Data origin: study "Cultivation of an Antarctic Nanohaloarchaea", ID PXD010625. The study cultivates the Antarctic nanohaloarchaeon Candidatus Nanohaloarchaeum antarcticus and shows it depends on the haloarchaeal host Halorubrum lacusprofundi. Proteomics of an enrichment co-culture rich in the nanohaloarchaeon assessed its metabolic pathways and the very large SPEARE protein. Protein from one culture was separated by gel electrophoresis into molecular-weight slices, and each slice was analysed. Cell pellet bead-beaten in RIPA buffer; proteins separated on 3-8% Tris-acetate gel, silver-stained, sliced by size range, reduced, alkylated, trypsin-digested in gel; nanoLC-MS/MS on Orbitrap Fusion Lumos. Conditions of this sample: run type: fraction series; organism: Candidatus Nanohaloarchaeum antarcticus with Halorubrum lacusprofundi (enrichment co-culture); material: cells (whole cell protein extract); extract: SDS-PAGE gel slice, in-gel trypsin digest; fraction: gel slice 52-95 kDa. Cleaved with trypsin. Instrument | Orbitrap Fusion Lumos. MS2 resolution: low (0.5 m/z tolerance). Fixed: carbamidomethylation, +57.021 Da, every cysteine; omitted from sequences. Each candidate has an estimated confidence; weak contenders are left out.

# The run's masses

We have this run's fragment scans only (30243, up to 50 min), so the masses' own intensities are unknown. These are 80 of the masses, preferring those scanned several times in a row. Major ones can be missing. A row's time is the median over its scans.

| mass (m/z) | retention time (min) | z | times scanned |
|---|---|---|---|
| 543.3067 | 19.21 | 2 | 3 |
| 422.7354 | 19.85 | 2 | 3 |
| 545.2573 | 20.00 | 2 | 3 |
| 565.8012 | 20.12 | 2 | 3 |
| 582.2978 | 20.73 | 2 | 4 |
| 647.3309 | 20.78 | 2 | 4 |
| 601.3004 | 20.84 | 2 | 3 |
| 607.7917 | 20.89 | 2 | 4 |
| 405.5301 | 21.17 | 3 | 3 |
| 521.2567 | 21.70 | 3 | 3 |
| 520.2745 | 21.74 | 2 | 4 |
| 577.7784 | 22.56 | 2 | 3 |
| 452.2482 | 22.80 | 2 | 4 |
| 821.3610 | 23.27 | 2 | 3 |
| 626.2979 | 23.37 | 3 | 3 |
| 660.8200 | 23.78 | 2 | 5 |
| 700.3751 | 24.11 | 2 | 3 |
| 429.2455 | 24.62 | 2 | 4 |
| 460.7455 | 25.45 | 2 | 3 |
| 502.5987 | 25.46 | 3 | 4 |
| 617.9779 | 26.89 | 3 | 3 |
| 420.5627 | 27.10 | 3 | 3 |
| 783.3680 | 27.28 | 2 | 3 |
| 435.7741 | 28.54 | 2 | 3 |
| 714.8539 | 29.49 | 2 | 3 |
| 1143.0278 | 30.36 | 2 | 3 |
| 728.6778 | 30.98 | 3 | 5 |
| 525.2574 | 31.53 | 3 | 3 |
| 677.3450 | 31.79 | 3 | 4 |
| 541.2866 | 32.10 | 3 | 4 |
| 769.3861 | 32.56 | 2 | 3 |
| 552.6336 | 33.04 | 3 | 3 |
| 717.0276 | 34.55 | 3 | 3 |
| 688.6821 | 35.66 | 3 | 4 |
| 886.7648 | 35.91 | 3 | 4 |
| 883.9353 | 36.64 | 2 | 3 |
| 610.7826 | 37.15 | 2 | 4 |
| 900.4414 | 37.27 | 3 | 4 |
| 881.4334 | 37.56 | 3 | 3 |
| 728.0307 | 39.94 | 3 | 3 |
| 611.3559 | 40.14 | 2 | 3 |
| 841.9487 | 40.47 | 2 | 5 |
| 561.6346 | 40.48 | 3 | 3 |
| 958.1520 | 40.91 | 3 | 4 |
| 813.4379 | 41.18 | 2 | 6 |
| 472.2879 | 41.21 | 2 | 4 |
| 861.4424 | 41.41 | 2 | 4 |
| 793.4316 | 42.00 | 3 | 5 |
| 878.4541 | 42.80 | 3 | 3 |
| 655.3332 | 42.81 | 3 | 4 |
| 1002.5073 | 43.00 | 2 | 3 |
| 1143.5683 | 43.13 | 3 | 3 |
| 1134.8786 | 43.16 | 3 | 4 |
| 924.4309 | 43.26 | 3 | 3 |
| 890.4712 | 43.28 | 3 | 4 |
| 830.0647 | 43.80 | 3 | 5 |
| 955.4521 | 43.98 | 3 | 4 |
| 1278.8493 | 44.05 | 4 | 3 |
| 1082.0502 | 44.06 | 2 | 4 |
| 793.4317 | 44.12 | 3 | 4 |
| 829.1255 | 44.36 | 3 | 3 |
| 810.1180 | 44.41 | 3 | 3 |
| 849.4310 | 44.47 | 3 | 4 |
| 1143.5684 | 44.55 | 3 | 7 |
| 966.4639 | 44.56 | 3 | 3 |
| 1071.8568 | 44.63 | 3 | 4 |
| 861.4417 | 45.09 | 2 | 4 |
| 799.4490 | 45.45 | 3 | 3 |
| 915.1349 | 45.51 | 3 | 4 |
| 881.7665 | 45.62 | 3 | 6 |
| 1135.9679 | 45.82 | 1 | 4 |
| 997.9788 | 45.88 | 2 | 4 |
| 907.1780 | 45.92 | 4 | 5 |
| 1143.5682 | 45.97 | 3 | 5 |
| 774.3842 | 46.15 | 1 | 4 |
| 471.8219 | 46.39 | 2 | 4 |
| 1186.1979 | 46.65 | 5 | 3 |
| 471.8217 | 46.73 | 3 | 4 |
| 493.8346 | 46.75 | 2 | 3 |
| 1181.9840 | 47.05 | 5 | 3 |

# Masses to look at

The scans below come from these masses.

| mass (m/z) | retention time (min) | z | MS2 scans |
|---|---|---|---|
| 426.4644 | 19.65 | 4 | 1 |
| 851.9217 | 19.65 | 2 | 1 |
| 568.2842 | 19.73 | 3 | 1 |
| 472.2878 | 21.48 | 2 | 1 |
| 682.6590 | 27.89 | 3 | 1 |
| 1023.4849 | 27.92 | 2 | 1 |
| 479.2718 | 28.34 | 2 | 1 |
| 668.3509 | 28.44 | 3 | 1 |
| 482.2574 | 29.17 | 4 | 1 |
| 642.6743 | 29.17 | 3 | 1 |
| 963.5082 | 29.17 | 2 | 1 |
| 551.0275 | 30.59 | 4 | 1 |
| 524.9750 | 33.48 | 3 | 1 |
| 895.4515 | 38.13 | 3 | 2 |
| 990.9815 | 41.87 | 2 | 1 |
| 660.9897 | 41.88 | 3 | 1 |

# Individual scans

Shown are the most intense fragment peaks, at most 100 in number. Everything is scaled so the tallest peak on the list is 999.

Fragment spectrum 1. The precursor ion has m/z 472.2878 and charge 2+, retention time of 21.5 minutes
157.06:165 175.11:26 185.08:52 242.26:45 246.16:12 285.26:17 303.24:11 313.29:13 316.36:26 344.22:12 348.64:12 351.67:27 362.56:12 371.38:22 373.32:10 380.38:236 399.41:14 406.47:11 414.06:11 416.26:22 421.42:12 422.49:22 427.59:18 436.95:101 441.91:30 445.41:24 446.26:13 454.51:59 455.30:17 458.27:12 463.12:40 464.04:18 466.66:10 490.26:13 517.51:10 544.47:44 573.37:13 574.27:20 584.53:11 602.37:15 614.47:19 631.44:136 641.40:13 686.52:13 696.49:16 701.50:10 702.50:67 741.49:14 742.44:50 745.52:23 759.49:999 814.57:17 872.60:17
Peak assignments:
| m/z | ion |
|---|---|
| 175.11 | y(1) |
| 574.27 | y(5) |
| 702.50 | y(6) |
| 351.67 | y(6)^2 |
| 759.49 | y(7) |
| 380.38 | y(7)^2 |
| 436.95 | y(8)^2 |
| 185.08 | b(2) |
| 242.26 | b(3) |
| 742.44 | y(7)-NH3 |
| 371.38 | y(7)-H2O^2 |
| 157.06 | a(2) or y(1)-H2O |
Call: AIGKLSQAR (prob. 90%)

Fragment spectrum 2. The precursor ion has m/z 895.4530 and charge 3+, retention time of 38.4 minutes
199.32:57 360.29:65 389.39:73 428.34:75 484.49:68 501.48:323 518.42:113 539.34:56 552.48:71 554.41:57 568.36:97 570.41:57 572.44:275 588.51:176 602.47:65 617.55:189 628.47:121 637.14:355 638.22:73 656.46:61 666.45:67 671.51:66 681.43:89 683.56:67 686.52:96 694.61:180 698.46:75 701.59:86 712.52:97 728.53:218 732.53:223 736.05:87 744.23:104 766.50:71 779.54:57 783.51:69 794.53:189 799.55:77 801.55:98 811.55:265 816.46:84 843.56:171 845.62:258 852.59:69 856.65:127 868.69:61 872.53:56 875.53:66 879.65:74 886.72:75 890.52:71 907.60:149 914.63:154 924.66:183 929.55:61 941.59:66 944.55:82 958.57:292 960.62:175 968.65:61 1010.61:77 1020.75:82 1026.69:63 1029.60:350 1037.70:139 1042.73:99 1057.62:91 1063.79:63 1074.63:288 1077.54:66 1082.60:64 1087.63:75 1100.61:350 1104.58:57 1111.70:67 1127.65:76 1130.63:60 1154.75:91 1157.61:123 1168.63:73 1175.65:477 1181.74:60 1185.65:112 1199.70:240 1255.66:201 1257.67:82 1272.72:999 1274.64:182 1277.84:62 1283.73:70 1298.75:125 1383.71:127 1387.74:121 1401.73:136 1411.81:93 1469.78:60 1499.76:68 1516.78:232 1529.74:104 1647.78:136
Peak assignments:
| m/z | ion |
|---|---|
| 389.39 | y(3) |
| 518.42 | y(4) |
| 617.55 | y(5) |
| 732.53 | y(6) |
| 845.62 | y(7) |
| 960.62 | y(8) |
| 1074.63 | y(9) |
| 1175.65 | y(10) |
| 588.51 | y(10)^2 |
| 1272.72 | y(11) |
| 637.14 | y(11)^2 |
| 1401.73 | y(12) |
| 701.59 | y(12)^2 |
| 1516.78 | y(13) |
| 1647.78 | y(14) |
| 1100.61 | y(20)^2 |
| 484.49 | b(4) |
| 712.52 | b(7) |
| 811.55 | b(8) |
| 924.66 | b(9) |
| 1037.70 | b(10) |
| 1168.63 | b(11) |
| 1283.73 | b(12) |
| 1057.62 | y(9)-NH3 |
| 1499.76 | y(13)-NH3 |
| 794.53 | b(8)-NH3 |
| 907.60 | b(9)-NH3 |
| 1020.75 | b(10)-NH3 |
| 199.32 | a(2) |
| 570.41 | a(6) |
| 783.51 | a(8) |
| 1255.66 | b(23)^2 or y(11)-NH3 |
Call: LLQEGGNVLLMDEPTNDLDVETLR (prob. 99%)

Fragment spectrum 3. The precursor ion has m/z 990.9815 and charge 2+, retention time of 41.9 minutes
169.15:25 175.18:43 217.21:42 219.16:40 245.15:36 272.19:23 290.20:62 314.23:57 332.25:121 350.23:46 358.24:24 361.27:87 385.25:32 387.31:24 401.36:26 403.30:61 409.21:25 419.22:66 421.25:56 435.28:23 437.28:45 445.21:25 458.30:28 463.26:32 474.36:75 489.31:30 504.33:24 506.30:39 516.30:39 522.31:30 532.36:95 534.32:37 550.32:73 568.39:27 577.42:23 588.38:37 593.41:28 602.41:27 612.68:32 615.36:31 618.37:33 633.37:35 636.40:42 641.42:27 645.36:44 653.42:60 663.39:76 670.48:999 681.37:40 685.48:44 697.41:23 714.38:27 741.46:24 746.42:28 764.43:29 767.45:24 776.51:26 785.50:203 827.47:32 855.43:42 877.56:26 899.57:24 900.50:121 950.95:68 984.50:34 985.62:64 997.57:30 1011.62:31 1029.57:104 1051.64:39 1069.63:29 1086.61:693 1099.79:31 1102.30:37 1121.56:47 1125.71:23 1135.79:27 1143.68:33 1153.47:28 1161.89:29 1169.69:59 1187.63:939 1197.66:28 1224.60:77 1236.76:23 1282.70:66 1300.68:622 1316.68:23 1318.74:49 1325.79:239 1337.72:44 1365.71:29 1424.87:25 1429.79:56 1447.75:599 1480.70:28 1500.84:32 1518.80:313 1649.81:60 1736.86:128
Peak assignments:
| m/z | ion |
|---|---|
| 175.18 | y(1) |
| 361.27 | y(2) |
| 474.36 | y(3) |
| 670.48 | y(5) |
| 785.50 | y(6) |
| 900.50 | y(7) |
| 1029.57 | y(8) |
| 1086.61 | y(9) |
| 1187.63 | y(10) |
| 1300.68 | y(11) |
| 1447.75 | y(12) |
| 1518.80 | y(13) |
| 1649.81 | y(14) |
| 1736.86 | y(15) |
| 245.15 | b(2) |
| 332.25 | b(3) |
| 463.26 | b(4) |
| 534.32 | b(5) |
| 681.37 | b(6) |
| 767.45 | y(6)-H2O |
| 1011.62 | y(8)-H2O |
| 1069.63 | y(9)-NH3 |
| 1169.69 | y(10)-H2O |
| 1282.70 | y(11)-H2O |
| 1429.79 | y(12)-H2O |
| 1500.84 | y(13)-H2O |
| 314.23 | b(3)-H2O |
| 445.21 | b(4)-H2O |
| 516.30 | b(5)-H2O |
| 663.39 | b(6)-H2O |
| 776.51 | b(7)-H2O |
| 877.56 | b(8)-H2O |
| 217.21 | a(2) |
| 435.28 | a(4) |
Call: LMSMAFLTGEDDPVIWR (prob. 99%)

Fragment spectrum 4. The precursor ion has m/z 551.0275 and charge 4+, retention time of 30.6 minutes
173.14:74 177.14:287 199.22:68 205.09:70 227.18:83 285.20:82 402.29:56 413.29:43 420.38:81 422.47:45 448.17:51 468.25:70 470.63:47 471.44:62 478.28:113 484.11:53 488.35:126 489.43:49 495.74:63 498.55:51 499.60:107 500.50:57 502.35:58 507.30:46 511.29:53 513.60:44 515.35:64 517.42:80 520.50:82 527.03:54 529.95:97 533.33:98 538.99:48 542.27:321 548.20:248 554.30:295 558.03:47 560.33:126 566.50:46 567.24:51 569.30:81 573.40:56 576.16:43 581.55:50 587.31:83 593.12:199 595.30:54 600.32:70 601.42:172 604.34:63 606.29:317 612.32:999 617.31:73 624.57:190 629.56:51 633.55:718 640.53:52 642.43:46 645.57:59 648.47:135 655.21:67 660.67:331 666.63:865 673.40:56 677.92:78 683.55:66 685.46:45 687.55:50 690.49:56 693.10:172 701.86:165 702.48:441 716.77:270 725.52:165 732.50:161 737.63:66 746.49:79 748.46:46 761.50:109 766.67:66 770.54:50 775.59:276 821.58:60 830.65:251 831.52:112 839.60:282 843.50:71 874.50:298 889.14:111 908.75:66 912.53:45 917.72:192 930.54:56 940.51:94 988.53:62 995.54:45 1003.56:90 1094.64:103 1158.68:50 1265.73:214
Peak assignments:
| m/z | ion |
|---|---|
| 488.35 | y(4) |
| 601.42 | y(5) |
| 702.48 | y(6) |
| 420.38 | y(7)^2 |
| 940.51 | y(8) |
| 520.50 | y(9)^2 |
| 1265.73 | y(11) |
| 633.55 | y(11)^2 |
| 701.86 | y(12)^2 |
| 775.59 | y(13)^2 |
| 560.33 | y(14)^3 |
| 889.14 | y(15)^2 |
| 593.12 | y(15)^3 |
| 917.72 | y(16)^2 |
| 612.32 | y(16)^3 |
| 666.63 | y(17)^3 |
| 205.09 | b(2) |
| 285.20 | y(2)-H2O |
| 685.46 | y(6)-NH3 |
| 821.58 | y(7)-H2O |
| 693.10 | y(12)-H2O^2 |
| 830.65 | y(14)-H2O^2 |
| 606.29 | y(16)-H2O^3 |
| 660.67 | y(17)-H2O^3 |
| 177.14 | a(2) |
| 517.42 | b(9)^2 or y(13)^3 |
| 839.60 | y(7) or y(14)^2 |
| 489.43 | y(4) isotope |
Call: GFYGVQFHPEVTHTLQGQR (prob. 99%)

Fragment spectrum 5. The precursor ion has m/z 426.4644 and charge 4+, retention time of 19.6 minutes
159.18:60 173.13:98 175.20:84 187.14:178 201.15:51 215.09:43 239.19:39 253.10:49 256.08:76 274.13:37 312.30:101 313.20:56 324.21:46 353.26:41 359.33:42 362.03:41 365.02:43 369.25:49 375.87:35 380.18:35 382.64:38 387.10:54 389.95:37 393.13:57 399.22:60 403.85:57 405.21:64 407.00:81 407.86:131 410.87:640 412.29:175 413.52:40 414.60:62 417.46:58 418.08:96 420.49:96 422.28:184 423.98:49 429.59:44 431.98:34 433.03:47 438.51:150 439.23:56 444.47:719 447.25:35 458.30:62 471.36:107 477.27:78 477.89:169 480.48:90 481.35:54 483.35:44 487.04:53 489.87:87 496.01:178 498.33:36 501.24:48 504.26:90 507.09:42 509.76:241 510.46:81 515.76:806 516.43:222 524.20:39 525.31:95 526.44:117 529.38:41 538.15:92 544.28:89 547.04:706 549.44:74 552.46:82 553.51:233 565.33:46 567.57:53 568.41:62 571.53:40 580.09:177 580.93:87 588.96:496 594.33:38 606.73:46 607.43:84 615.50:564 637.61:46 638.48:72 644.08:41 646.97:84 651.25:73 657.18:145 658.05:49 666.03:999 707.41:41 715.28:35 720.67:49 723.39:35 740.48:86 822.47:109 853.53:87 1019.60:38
Peak assignments:
| m/z | ion |
|---|---|
| 175.20 | y(1) |
| 312.30 | y(2) |
| 822.47 | y(7) |
| 547.04 | y(9)^2 |
| 615.50 | y(10)^2 |
| 410.87 | y(10)^3 |
| 666.03 | y(11)^2 |
| 444.47 | y(11)^3 |
| 515.76 | y(13)^3 |
| 159.18 | b(2) |
| 274.13 | b(3) |
| 646.97 | b(12)^2 |
| 510.46 | b(14)^3 |
| 516.43 | b(10)-H2O^2 |
| 489.87 | y(8)^2 or b(9)^2 |
| 525.31 | y(4) or b(10)^2 |
| 422.28 | precursor-H2O^4 |
Call: GTDVTHNRPAENVHR (prob. 99%)

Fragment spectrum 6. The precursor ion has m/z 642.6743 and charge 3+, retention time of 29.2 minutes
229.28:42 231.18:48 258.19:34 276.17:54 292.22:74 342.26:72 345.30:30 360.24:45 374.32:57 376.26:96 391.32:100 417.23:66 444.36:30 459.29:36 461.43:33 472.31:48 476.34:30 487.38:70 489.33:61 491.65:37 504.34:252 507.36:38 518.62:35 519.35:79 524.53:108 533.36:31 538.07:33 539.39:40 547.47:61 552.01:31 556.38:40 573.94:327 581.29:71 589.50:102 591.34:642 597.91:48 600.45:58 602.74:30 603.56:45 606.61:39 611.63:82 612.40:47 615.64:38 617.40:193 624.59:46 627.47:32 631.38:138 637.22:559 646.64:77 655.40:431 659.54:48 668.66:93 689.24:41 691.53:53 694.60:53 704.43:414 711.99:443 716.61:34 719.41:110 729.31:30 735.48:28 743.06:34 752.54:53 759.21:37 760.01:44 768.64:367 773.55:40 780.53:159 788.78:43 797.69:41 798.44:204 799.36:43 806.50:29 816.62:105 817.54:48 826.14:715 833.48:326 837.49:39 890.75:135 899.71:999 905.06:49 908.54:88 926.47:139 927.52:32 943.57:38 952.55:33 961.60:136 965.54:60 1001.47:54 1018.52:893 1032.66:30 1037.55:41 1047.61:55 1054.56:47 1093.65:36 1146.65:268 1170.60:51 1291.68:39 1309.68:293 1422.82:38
Peak assignments:
| m/z | ion |
|---|---|
| 360.24 | y(3) |
| 591.34 | y(6) |
| 704.43 | y(7) |
| 833.48 | y(8) |
| 961.60 | y(9) |
| 1018.52 | y(10) |
| 1146.65 | y(11) |
| 573.94 | y(11)^2 |
| 1309.68 | y(12) |
| 655.40 | y(12)^2 |
| 768.64 | y(14)^2 |
| 826.14 | y(15)^2 |
| 899.71 | y(16)^2 |
| 276.17 | b(2) |
| 391.32 | b(3) |
| 617.40 | b(5) |
| 780.53 | b(6) |
| 908.54 | b(7) |
| 965.54 | b(8) |
| 1093.65 | b(9) |
| 547.47 | b(9)^2 |
| 668.66 | b(11)^2 |
| 342.26 | y(3)-H2O |
| 890.75 | y(16)-H2O^2 |
| 258.19 | b(2)-H2O |
| 589.50 | a(5) |
| 504.34 | y(5) or b(4) |
| 711.99 | y(13)^2 or b(12)^2 |
Call: KFDLIYKGQELSSGGQR (prob. 99%)

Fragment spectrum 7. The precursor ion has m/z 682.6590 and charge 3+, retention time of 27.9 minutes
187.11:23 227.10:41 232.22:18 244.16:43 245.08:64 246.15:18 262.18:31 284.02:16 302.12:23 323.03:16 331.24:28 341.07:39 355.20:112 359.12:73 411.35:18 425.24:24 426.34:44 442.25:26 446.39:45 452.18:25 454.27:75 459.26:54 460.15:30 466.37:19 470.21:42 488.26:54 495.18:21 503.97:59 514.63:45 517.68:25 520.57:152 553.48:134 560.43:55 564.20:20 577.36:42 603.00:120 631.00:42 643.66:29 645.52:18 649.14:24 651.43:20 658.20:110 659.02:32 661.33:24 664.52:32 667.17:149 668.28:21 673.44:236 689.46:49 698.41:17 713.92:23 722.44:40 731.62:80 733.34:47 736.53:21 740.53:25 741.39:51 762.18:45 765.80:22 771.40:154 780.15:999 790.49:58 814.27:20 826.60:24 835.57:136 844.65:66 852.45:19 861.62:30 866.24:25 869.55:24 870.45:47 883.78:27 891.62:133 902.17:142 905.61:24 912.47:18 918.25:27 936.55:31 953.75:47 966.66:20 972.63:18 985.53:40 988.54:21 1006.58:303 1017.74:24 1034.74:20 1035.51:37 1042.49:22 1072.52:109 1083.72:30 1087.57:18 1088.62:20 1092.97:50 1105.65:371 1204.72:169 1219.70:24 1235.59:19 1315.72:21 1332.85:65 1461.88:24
Peak assignments:
| m/z | ion |
|---|---|
| 232.22 | y(2) |
| 331.24 | y(3) |
| 459.26 | y(4) |
| 560.43 | y(5) |
| 689.46 | y(6) |
| 790.49 | y(7) |
| 891.62 | y(8) |
| 1006.58 | y(9) |
| 503.97 | y(9)^2 |
| 1105.65 | y(10) |
| 553.48 | y(10)^2 |
| 1204.72 | y(11) |
| 603.00 | y(11)^2 |
| 1332.85 | y(12) |
| 667.17 | y(12)^2 |
| 1461.88 | y(13) |
| 731.62 | y(13)^2 |
| 780.15 | y(14)^2 |
| 844.65 | y(15)^2 |
| 902.17 | y(16)^2 |
| 244.16 | b(3) |
| 359.12 | b(4) |
| 488.26 | b(5) |
| 936.55 | b(18)^2 |
| 988.54 | y(9)-H2O |
| 835.57 | y(15)-H2O^2 |
| 470.21 | b(5)-H2O |
| 520.57 | y(14)^3 or b(10)^2 |
| 771.40 | y(14)-NH3^2 or y(14)-H2O^2 |
Call: GGEDEPEQVVDTTETKVGR (prob. 99%)

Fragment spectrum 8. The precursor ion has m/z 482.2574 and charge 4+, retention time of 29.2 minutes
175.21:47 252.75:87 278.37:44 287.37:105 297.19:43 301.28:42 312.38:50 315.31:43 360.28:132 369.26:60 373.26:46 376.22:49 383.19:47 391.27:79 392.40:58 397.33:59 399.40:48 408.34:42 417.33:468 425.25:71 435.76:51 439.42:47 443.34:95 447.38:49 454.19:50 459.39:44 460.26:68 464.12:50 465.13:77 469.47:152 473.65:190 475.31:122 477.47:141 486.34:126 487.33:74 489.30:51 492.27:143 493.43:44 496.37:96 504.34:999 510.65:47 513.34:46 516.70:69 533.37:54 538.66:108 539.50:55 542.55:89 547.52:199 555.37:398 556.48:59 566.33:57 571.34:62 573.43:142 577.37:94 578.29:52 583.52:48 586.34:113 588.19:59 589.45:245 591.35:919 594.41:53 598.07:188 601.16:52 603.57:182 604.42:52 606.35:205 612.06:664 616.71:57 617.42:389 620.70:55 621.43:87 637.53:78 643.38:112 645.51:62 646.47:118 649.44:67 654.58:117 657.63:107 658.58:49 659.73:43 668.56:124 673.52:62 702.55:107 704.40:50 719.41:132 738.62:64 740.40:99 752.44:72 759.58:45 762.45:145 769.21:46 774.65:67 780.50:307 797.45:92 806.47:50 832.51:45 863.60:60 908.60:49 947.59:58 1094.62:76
Same neutral mass as scan 6, at another charge and at about the same time. The peaks in common include scan 6's b(5), b(6), b(7), b(9)^2, b(11)^2, y(3), y(6) and y(7).
Peak assignments:
| m/z | ion |
|---|---|
| 175.21 | y(1) |
| 360.28 | y(3) |
| 417.33 | y(4) |
| 591.35 | y(6) |
| 704.40 | y(7) |
| 391.27 | b(3) |
| 617.42 | b(5) |
| 780.50 | b(6) |
| 908.60 | b(7) |
| 547.52 | b(9)^2 |
| 612.06 | b(10)^2 |
| 668.56 | b(11)^2 |
| 646.47 | y(12)-H2O^2 |
| 373.26 | b(3)-H2O |
| 762.45 | b(6)-H2O |
| 947.59 | b(8)-H2O |
| 589.45 | a(5) |
| 252.75 | b(4)^2 or y(5)^2 |
| 486.34 | b(4)-H2O or y(5)-H2O |
| 504.34 | y(5) or b(4) |
Call: KFDLIYKGQELSSGGQR (prob. 99%)

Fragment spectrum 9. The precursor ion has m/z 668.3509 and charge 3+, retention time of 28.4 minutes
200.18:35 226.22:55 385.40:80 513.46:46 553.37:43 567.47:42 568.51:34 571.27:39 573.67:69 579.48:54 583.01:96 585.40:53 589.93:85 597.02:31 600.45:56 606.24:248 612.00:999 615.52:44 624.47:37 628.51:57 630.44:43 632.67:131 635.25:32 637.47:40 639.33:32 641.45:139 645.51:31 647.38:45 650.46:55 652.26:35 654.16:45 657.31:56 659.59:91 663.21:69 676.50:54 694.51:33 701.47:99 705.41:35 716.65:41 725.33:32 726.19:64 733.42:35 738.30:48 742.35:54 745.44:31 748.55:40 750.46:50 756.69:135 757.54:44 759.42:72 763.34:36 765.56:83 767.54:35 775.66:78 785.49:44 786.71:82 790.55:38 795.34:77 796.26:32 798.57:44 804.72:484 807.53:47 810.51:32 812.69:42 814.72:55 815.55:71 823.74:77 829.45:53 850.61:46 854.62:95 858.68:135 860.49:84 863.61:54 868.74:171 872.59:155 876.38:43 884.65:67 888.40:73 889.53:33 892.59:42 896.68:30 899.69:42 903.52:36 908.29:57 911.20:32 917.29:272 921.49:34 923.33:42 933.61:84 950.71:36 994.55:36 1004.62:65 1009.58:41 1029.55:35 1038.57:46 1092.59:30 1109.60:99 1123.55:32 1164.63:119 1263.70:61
Peak assignments:
| m/z | ion |
|---|---|
| 385.40 | y(3) |
| 513.46 | y(4) |
| 676.50 | y(5) |
| 933.61 | y(7) |
| 1004.62 | y(8) |
| 1164.63 | y(9) |
| 583.01 | y(9)^2 |
| 1263.70 | y(10) |
| 632.67 | y(10)^2 |
| 868.74 | y(15)^2 |
| 917.29 | y(16)^2 |
| 612.00 | y(16)^3 |
| 641.45 | b(7) |
| 858.68 | b(16)^2 |
| 804.72 | y(14)^2 or y(6) |
Call: AVPQGTSVVCAEQYKPLR (prob. 99%)

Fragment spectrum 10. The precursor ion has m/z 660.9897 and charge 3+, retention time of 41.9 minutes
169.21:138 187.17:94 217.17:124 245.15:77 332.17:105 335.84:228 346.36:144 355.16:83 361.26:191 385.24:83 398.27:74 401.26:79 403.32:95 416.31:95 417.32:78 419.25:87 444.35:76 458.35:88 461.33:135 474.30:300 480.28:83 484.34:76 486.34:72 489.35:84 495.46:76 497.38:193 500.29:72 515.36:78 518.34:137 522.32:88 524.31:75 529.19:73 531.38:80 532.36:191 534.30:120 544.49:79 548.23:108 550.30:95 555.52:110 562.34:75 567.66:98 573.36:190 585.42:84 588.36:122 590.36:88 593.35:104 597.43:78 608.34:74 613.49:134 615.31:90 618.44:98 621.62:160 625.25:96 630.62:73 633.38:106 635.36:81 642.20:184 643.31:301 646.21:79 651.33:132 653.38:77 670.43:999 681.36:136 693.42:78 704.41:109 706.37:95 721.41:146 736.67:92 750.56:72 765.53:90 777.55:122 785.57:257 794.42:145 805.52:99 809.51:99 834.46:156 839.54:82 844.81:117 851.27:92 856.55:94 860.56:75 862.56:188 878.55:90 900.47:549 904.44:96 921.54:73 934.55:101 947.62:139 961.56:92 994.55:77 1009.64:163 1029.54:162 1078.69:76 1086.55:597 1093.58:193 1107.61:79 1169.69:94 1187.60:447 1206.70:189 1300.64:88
Same neutral mass as scan 3, at another charge and at about the same time. Shared peaks include scan 3's y(3), y(5), y(6), y(7), y(8), y(9), y(10) and y(11).
Peak assignments:
| m/z | ion |
|---|---|
| 361.26 | y(2) |
| 474.30 | y(3) |
| 573.36 | y(4) |
| 670.43 | y(5) |
| 335.84 | y(5)^2 |
| 785.57 | y(6) |
| 900.47 | y(7) |
| 1029.54 | y(8) |
| 515.36 | y(8)^2 |
| 1086.55 | y(9) |
| 1187.60 | y(10) |
| 1300.64 | y(11) |
| 934.55 | y(16)^2 |
| 245.15 | b(2) |
| 332.17 | b(3) |
| 534.30 | b(5) |
| 681.36 | b(6) |
| 794.42 | b(7) |
| 532.36 | b(10)-H2O^2 |
| 217.17 | a(2) |
Call: LMSMAFLTGEDDPVIWR (prob. 99%)

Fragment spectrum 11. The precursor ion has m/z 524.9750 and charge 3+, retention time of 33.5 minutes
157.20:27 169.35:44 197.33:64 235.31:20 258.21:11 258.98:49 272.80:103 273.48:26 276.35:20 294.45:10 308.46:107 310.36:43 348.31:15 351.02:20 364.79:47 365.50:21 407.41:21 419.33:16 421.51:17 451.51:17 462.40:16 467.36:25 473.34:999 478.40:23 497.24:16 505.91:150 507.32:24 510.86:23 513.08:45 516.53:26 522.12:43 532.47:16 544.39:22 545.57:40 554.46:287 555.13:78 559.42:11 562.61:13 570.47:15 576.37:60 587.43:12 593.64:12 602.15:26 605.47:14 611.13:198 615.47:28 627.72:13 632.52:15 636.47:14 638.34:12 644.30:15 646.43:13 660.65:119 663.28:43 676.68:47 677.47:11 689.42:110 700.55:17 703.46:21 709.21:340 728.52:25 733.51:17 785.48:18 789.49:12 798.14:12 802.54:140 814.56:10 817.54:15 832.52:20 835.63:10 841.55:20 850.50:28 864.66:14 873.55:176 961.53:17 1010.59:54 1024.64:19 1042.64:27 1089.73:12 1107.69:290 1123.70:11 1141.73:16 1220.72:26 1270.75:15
Peak assignments:
| m/z | ion |
|---|---|
| 576.37 | y(5) |
| 689.42 | y(6) |
| 802.54 | y(7) |
| 873.55 | y(8) |
| 1010.59 | y(9) |
| 505.91 | y(9)^2 |
| 1107.69 | y(10) |
| 554.46 | y(10)^2 |
| 1220.72 | y(11) |
| 611.13 | y(11)^2 |
| 660.65 | y(12)^2 |
| 709.21 | y(13)^2 |
| 473.34 | y(13)^3 |
| 157.20 | b(2) |
| 351.02 | b(7)^2 |
Call: GVPVLPHALINSVEK (prob. 99%)

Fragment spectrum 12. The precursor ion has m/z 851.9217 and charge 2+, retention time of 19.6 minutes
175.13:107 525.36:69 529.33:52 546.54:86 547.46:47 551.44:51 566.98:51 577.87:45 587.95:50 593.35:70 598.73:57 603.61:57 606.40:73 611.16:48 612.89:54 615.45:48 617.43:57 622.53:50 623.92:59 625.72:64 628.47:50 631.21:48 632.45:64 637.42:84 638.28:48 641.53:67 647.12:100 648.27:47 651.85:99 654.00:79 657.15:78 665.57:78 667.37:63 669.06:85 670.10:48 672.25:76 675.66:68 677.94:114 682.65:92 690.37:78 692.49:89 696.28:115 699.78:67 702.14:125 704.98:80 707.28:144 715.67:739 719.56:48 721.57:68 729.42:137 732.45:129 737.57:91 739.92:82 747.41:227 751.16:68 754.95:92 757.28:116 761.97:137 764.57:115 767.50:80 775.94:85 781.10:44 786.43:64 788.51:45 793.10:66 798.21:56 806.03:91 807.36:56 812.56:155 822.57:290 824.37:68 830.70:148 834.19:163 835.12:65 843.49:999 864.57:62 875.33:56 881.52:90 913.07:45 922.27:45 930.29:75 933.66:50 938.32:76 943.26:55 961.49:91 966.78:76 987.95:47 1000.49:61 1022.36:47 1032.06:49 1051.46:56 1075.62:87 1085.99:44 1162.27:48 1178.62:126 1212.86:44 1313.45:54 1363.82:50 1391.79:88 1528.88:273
The same neutral mass as scan 5, at another charge and at about the same time. Recurring here: that scan's b(12)^2, y(1), y(7) and y(10)^2.
Peak assignments:
| m/z | ion |
|---|---|
| 175.13 | y(1) |
| 525.36 | y(4) |
| 822.57 | y(7) |
| 615.45 | y(10)^2 |
| 715.67 | y(12)^2 |
| 881.52 | b(8) |
| 1178.62 | b(11) |
| 647.12 | b(12)^2 |
| 1391.79 | b(13) |
| 1528.88 | b(14) |
| 637.42 | y(5)-NH3 |
| 1075.62 | y(9)-NH3 |
| 593.35 | b(6)-H2O |
| 864.57 | b(8)-NH3 |
| 707.28 | b(7)-H2O or y(6)-H2O |
| 961.49 | b(9)-NH3 or y(8)-NH3 |
Call: GTDVTHNRPAENVHR (prob. 99%)

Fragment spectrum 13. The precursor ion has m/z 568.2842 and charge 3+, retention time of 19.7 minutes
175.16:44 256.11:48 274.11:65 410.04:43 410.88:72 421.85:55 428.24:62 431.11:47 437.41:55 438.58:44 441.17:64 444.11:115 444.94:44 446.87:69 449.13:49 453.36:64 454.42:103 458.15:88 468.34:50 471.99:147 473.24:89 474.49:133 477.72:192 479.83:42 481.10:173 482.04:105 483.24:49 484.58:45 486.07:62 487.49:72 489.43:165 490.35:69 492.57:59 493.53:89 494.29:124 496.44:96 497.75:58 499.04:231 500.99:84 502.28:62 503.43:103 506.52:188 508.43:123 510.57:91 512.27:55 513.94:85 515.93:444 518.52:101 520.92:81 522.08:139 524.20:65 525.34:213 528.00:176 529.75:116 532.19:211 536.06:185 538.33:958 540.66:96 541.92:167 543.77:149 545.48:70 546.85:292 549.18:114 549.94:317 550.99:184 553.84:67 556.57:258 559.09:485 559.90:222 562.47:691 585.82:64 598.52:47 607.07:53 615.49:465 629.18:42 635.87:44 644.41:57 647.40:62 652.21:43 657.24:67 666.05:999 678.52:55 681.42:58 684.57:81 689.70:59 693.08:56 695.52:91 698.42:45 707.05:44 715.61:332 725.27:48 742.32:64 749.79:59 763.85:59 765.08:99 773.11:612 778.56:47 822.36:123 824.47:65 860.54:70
The same neutral mass as scan 12, at another charge and at about the same time. Shared peaks include scan 12's y(1), y(7), y(10)^2 and y(12)^2.
Peak assignments:
| m/z | ion |
|---|---|
| 175.16 | y(1) |
| 822.36 | y(7) |
| 546.85 | y(9)^2 |
| 615.49 | y(10)^2 |
| 666.05 | y(11)^2 |
| 715.61 | y(12)^2 |
| 773.11 | y(13)^2 |
| 515.93 | y(13)^3 |
| 274.11 | b(3) |
| 765.08 | b(14)^2 |
| 256.11 | b(3)-H2O |
| 525.34 | y(4) or b(10)^2 |
| 562.47 | precursor-H2O^3 |
Call: GTDVTHNRPAENVHR (prob. 99%)

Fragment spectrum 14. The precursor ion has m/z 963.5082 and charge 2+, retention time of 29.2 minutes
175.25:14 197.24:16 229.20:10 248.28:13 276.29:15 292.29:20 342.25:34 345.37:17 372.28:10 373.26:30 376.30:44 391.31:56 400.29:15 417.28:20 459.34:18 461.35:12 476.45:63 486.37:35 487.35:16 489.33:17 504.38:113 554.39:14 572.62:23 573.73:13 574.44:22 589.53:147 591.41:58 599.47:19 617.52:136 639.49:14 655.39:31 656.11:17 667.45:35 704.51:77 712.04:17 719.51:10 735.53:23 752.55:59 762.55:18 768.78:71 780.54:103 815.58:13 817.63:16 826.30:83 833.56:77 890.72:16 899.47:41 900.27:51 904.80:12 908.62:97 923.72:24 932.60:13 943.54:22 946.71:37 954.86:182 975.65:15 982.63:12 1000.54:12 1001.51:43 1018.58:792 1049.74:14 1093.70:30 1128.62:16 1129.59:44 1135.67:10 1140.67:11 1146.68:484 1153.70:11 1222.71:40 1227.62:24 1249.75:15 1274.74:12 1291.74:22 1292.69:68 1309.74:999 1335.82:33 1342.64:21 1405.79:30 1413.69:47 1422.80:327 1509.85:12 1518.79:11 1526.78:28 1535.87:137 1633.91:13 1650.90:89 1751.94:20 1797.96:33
The same neutral mass as scan 6, at another charge and at about the same time. Shared peaks include scan 6's y(8), y(10), y(11), y(12), y(12)^2, y(14)^2, y(15)^2 and y(16)^2.
Peak assignments:
| m/z | ion |
|---|---|
| 175.25 | y(1) |
| 417.28 | y(4) |
| 591.41 | y(6) |
| 704.51 | y(7) |
| 833.56 | y(8) |
| 1018.58 | y(10) |
| 1146.68 | y(11) |
| 1309.74 | y(12) |
| 655.39 | y(12)^2 |
| 1422.80 | y(13) |
| 1535.87 | y(14) |
| 768.78 | y(14)^2 |
| 1650.90 | y(15) |
| 826.30 | y(15)^2 |
| 1797.96 | y(16) |
| 899.47 | y(16)^2 |
| 391.31 | b(3) |
| 617.52 | b(5) |
| 780.54 | b(6) |
| 908.62 | b(7) |
| 1093.70 | b(9) |
| 1222.71 | b(10) |
| 1335.82 | b(11) |
| 1509.85 | b(13) |
| 1751.94 | b(16) |
| 342.25 | y(3)-H2O |
| 943.54 | y(9)-H2O |
| 1001.51 | y(10)-NH3 |
| 1129.59 | y(11)-NH3 |
| 1291.74 | y(12)-H2O |
| 1292.69 | y(12)-NH3 |
| 373.26 | b(3)-H2O |
| 476.45 | a(4) |
| 589.53 | a(5) |
| 752.55 | a(6) |
| 504.38 | y(5) or b(4) |
| 954.86 | precursor-H2O^2 |
Call: KFDLIYKGQELSSGGQR (prob. 99%)

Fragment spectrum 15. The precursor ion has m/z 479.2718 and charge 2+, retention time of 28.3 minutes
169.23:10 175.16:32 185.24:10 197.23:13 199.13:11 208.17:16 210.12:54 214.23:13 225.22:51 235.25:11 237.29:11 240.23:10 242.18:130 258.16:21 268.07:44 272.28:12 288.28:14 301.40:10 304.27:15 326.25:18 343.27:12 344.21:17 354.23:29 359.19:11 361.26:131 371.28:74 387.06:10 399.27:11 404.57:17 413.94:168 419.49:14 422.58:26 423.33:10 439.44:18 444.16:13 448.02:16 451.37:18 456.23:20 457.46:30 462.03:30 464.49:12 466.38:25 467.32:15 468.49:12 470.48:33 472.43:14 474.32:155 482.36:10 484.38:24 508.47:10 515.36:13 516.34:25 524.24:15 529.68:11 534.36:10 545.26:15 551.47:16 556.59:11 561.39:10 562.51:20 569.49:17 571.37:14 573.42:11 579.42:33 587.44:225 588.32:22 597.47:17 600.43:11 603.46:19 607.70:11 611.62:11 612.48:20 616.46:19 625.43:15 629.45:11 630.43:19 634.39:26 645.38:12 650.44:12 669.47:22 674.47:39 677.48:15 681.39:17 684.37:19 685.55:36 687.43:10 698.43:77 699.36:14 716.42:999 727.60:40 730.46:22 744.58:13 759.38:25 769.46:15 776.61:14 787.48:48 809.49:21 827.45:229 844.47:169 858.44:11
Peak assignments:
| m/z | ion |
|---|---|
| 175.16 | y(1) |
| 361.26 | y(3) |
| 474.32 | y(4) |
| 587.44 | y(5) |
| 716.42 | y(6) |
| 844.47 | y(7) |
| 242.18 | b(2) |
| 371.28 | b(3) |
| 484.38 | b(4) |
| 698.43 | y(6)-H2O |
| 827.45 | y(7)-NH3 |
| 413.94 | y(7)-H2O^2 |
| 225.22 | b(2)-NH3 |
| 354.23 | b(3)-NH3 |
| 466.38 | b(4)-H2O |
| 579.42 | b(5)-H2O |
| 470.48 | precursor-H2O^2 |
| 588.32 | y(5) isotope |
| 699.36 | y(6)-H2O isotope |
Call: LQELLGER (prob. 99%)

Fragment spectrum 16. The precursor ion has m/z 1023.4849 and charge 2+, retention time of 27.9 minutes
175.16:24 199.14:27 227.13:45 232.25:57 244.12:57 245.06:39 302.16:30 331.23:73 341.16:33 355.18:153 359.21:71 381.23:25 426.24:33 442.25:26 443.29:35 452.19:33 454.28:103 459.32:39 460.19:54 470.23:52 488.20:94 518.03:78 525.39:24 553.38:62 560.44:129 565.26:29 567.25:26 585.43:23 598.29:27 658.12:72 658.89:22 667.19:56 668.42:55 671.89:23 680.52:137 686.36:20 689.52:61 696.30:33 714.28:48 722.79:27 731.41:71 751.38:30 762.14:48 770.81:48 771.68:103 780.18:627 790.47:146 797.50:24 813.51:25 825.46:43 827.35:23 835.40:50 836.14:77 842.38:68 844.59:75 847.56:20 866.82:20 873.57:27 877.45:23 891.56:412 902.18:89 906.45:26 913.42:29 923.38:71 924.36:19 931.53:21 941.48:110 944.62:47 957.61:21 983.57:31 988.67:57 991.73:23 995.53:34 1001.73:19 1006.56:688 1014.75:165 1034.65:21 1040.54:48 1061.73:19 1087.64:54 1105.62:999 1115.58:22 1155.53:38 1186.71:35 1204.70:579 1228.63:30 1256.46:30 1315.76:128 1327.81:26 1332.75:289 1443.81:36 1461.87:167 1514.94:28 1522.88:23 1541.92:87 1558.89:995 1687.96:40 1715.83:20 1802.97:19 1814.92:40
Same neutral mass as scan 7, in a different charge state and at about the same time. Recurring here: that scan's y(10)^2, y(11), y(12), y(13), y(13)^2, y(14)^2, y(15)^2 and y(16)^2.
Peak assignments:
| m/z | ion |
|---|---|
| 175.16 | y(1) |
| 232.25 | y(2) |
| 459.32 | y(4) |
| 560.44 | y(5) |
| 689.52 | y(6) |
| 790.47 | y(7) |
| 891.56 | y(8) |
| 1006.56 | y(9) |
| 1105.62 | y(10) |
| 553.38 | y(10)^2 |
| 1204.70 | y(11) |
| 1332.75 | y(12) |
| 1461.87 | y(13) |
| 731.41 | y(13)^2 |
| 1558.89 | y(14) |
| 780.18 | y(14)^2 |
| 1687.96 | y(15) |
| 844.59 | y(15)^2 |
| 1802.97 | y(16) |
| 902.18 | y(16)^2 |
| 244.12 | b(3) |
| 359.21 | b(4) |
| 488.20 | b(5) |
| 714.28 | b(7) |
| 842.38 | b(8) |
| 941.48 | b(9) |
| 1040.54 | b(10) |
| 1155.53 | b(11) |
| 1256.46 | b(12) |
| 1715.83 | b(16) |
| 1814.92 | b(17) |
| 442.25 | y(4)-NH3 |
| 873.57 | y(8)-H2O |
| 1087.64 | y(10)-H2O |
| 1186.71 | y(11)-H2O |
| 1315.76 | y(12)-NH3 |
| 1443.81 | y(13)-H2O |
| 1541.92 | y(14)-NH3 |
| 341.16 | b(4)-H2O |
| 470.23 | b(5)-H2O |
| 567.25 | b(6)-H2O |
| 696.30 | b(7)-H2O |
| 825.46 | b(8)-NH3 |
| 923.38 | b(9)-H2O |
| 460.19 | a(5) |
| 686.36 | a(7) |
| 913.42 | a(9) |
| 1014.75 | precursor-H2O^2 |
Call: GGEDEPEQVVDTTETKVGR (prob. 99%)

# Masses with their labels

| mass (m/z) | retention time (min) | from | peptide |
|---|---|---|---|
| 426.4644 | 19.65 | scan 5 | GTDVTHNRPAENVHR |
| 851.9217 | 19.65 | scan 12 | GTDVTHNRPAENVHR |
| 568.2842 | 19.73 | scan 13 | GTDVTHNRPAENVHR |
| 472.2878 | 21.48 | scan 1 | AIGKLSQAR |
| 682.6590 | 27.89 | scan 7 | GGEDEPEQVVDTTETKVGR |
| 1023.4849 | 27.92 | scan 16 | GGEDEPEQVVDTTETKVGR |
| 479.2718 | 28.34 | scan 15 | LQELLGER |
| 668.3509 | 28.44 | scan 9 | AVPQGTSVVCAEQYKPLR |
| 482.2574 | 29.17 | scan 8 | KFDLIYKGQELSSGGQR |
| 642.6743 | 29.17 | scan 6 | KFDLIYKGQELSSGGQR |
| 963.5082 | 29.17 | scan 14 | KFDLIYKGQELSSGGQR |
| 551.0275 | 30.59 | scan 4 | GFYGVQFHPEVTHTLQGQR |
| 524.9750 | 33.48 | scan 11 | GVPVLPHALINSVEK |
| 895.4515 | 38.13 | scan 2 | LLQEGGNVLLMDEPTNDLDVETLR |
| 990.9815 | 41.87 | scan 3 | LMSMAFLTGEDDPVIWR |
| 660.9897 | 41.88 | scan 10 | LMSMAFLTGEDDPVIWR |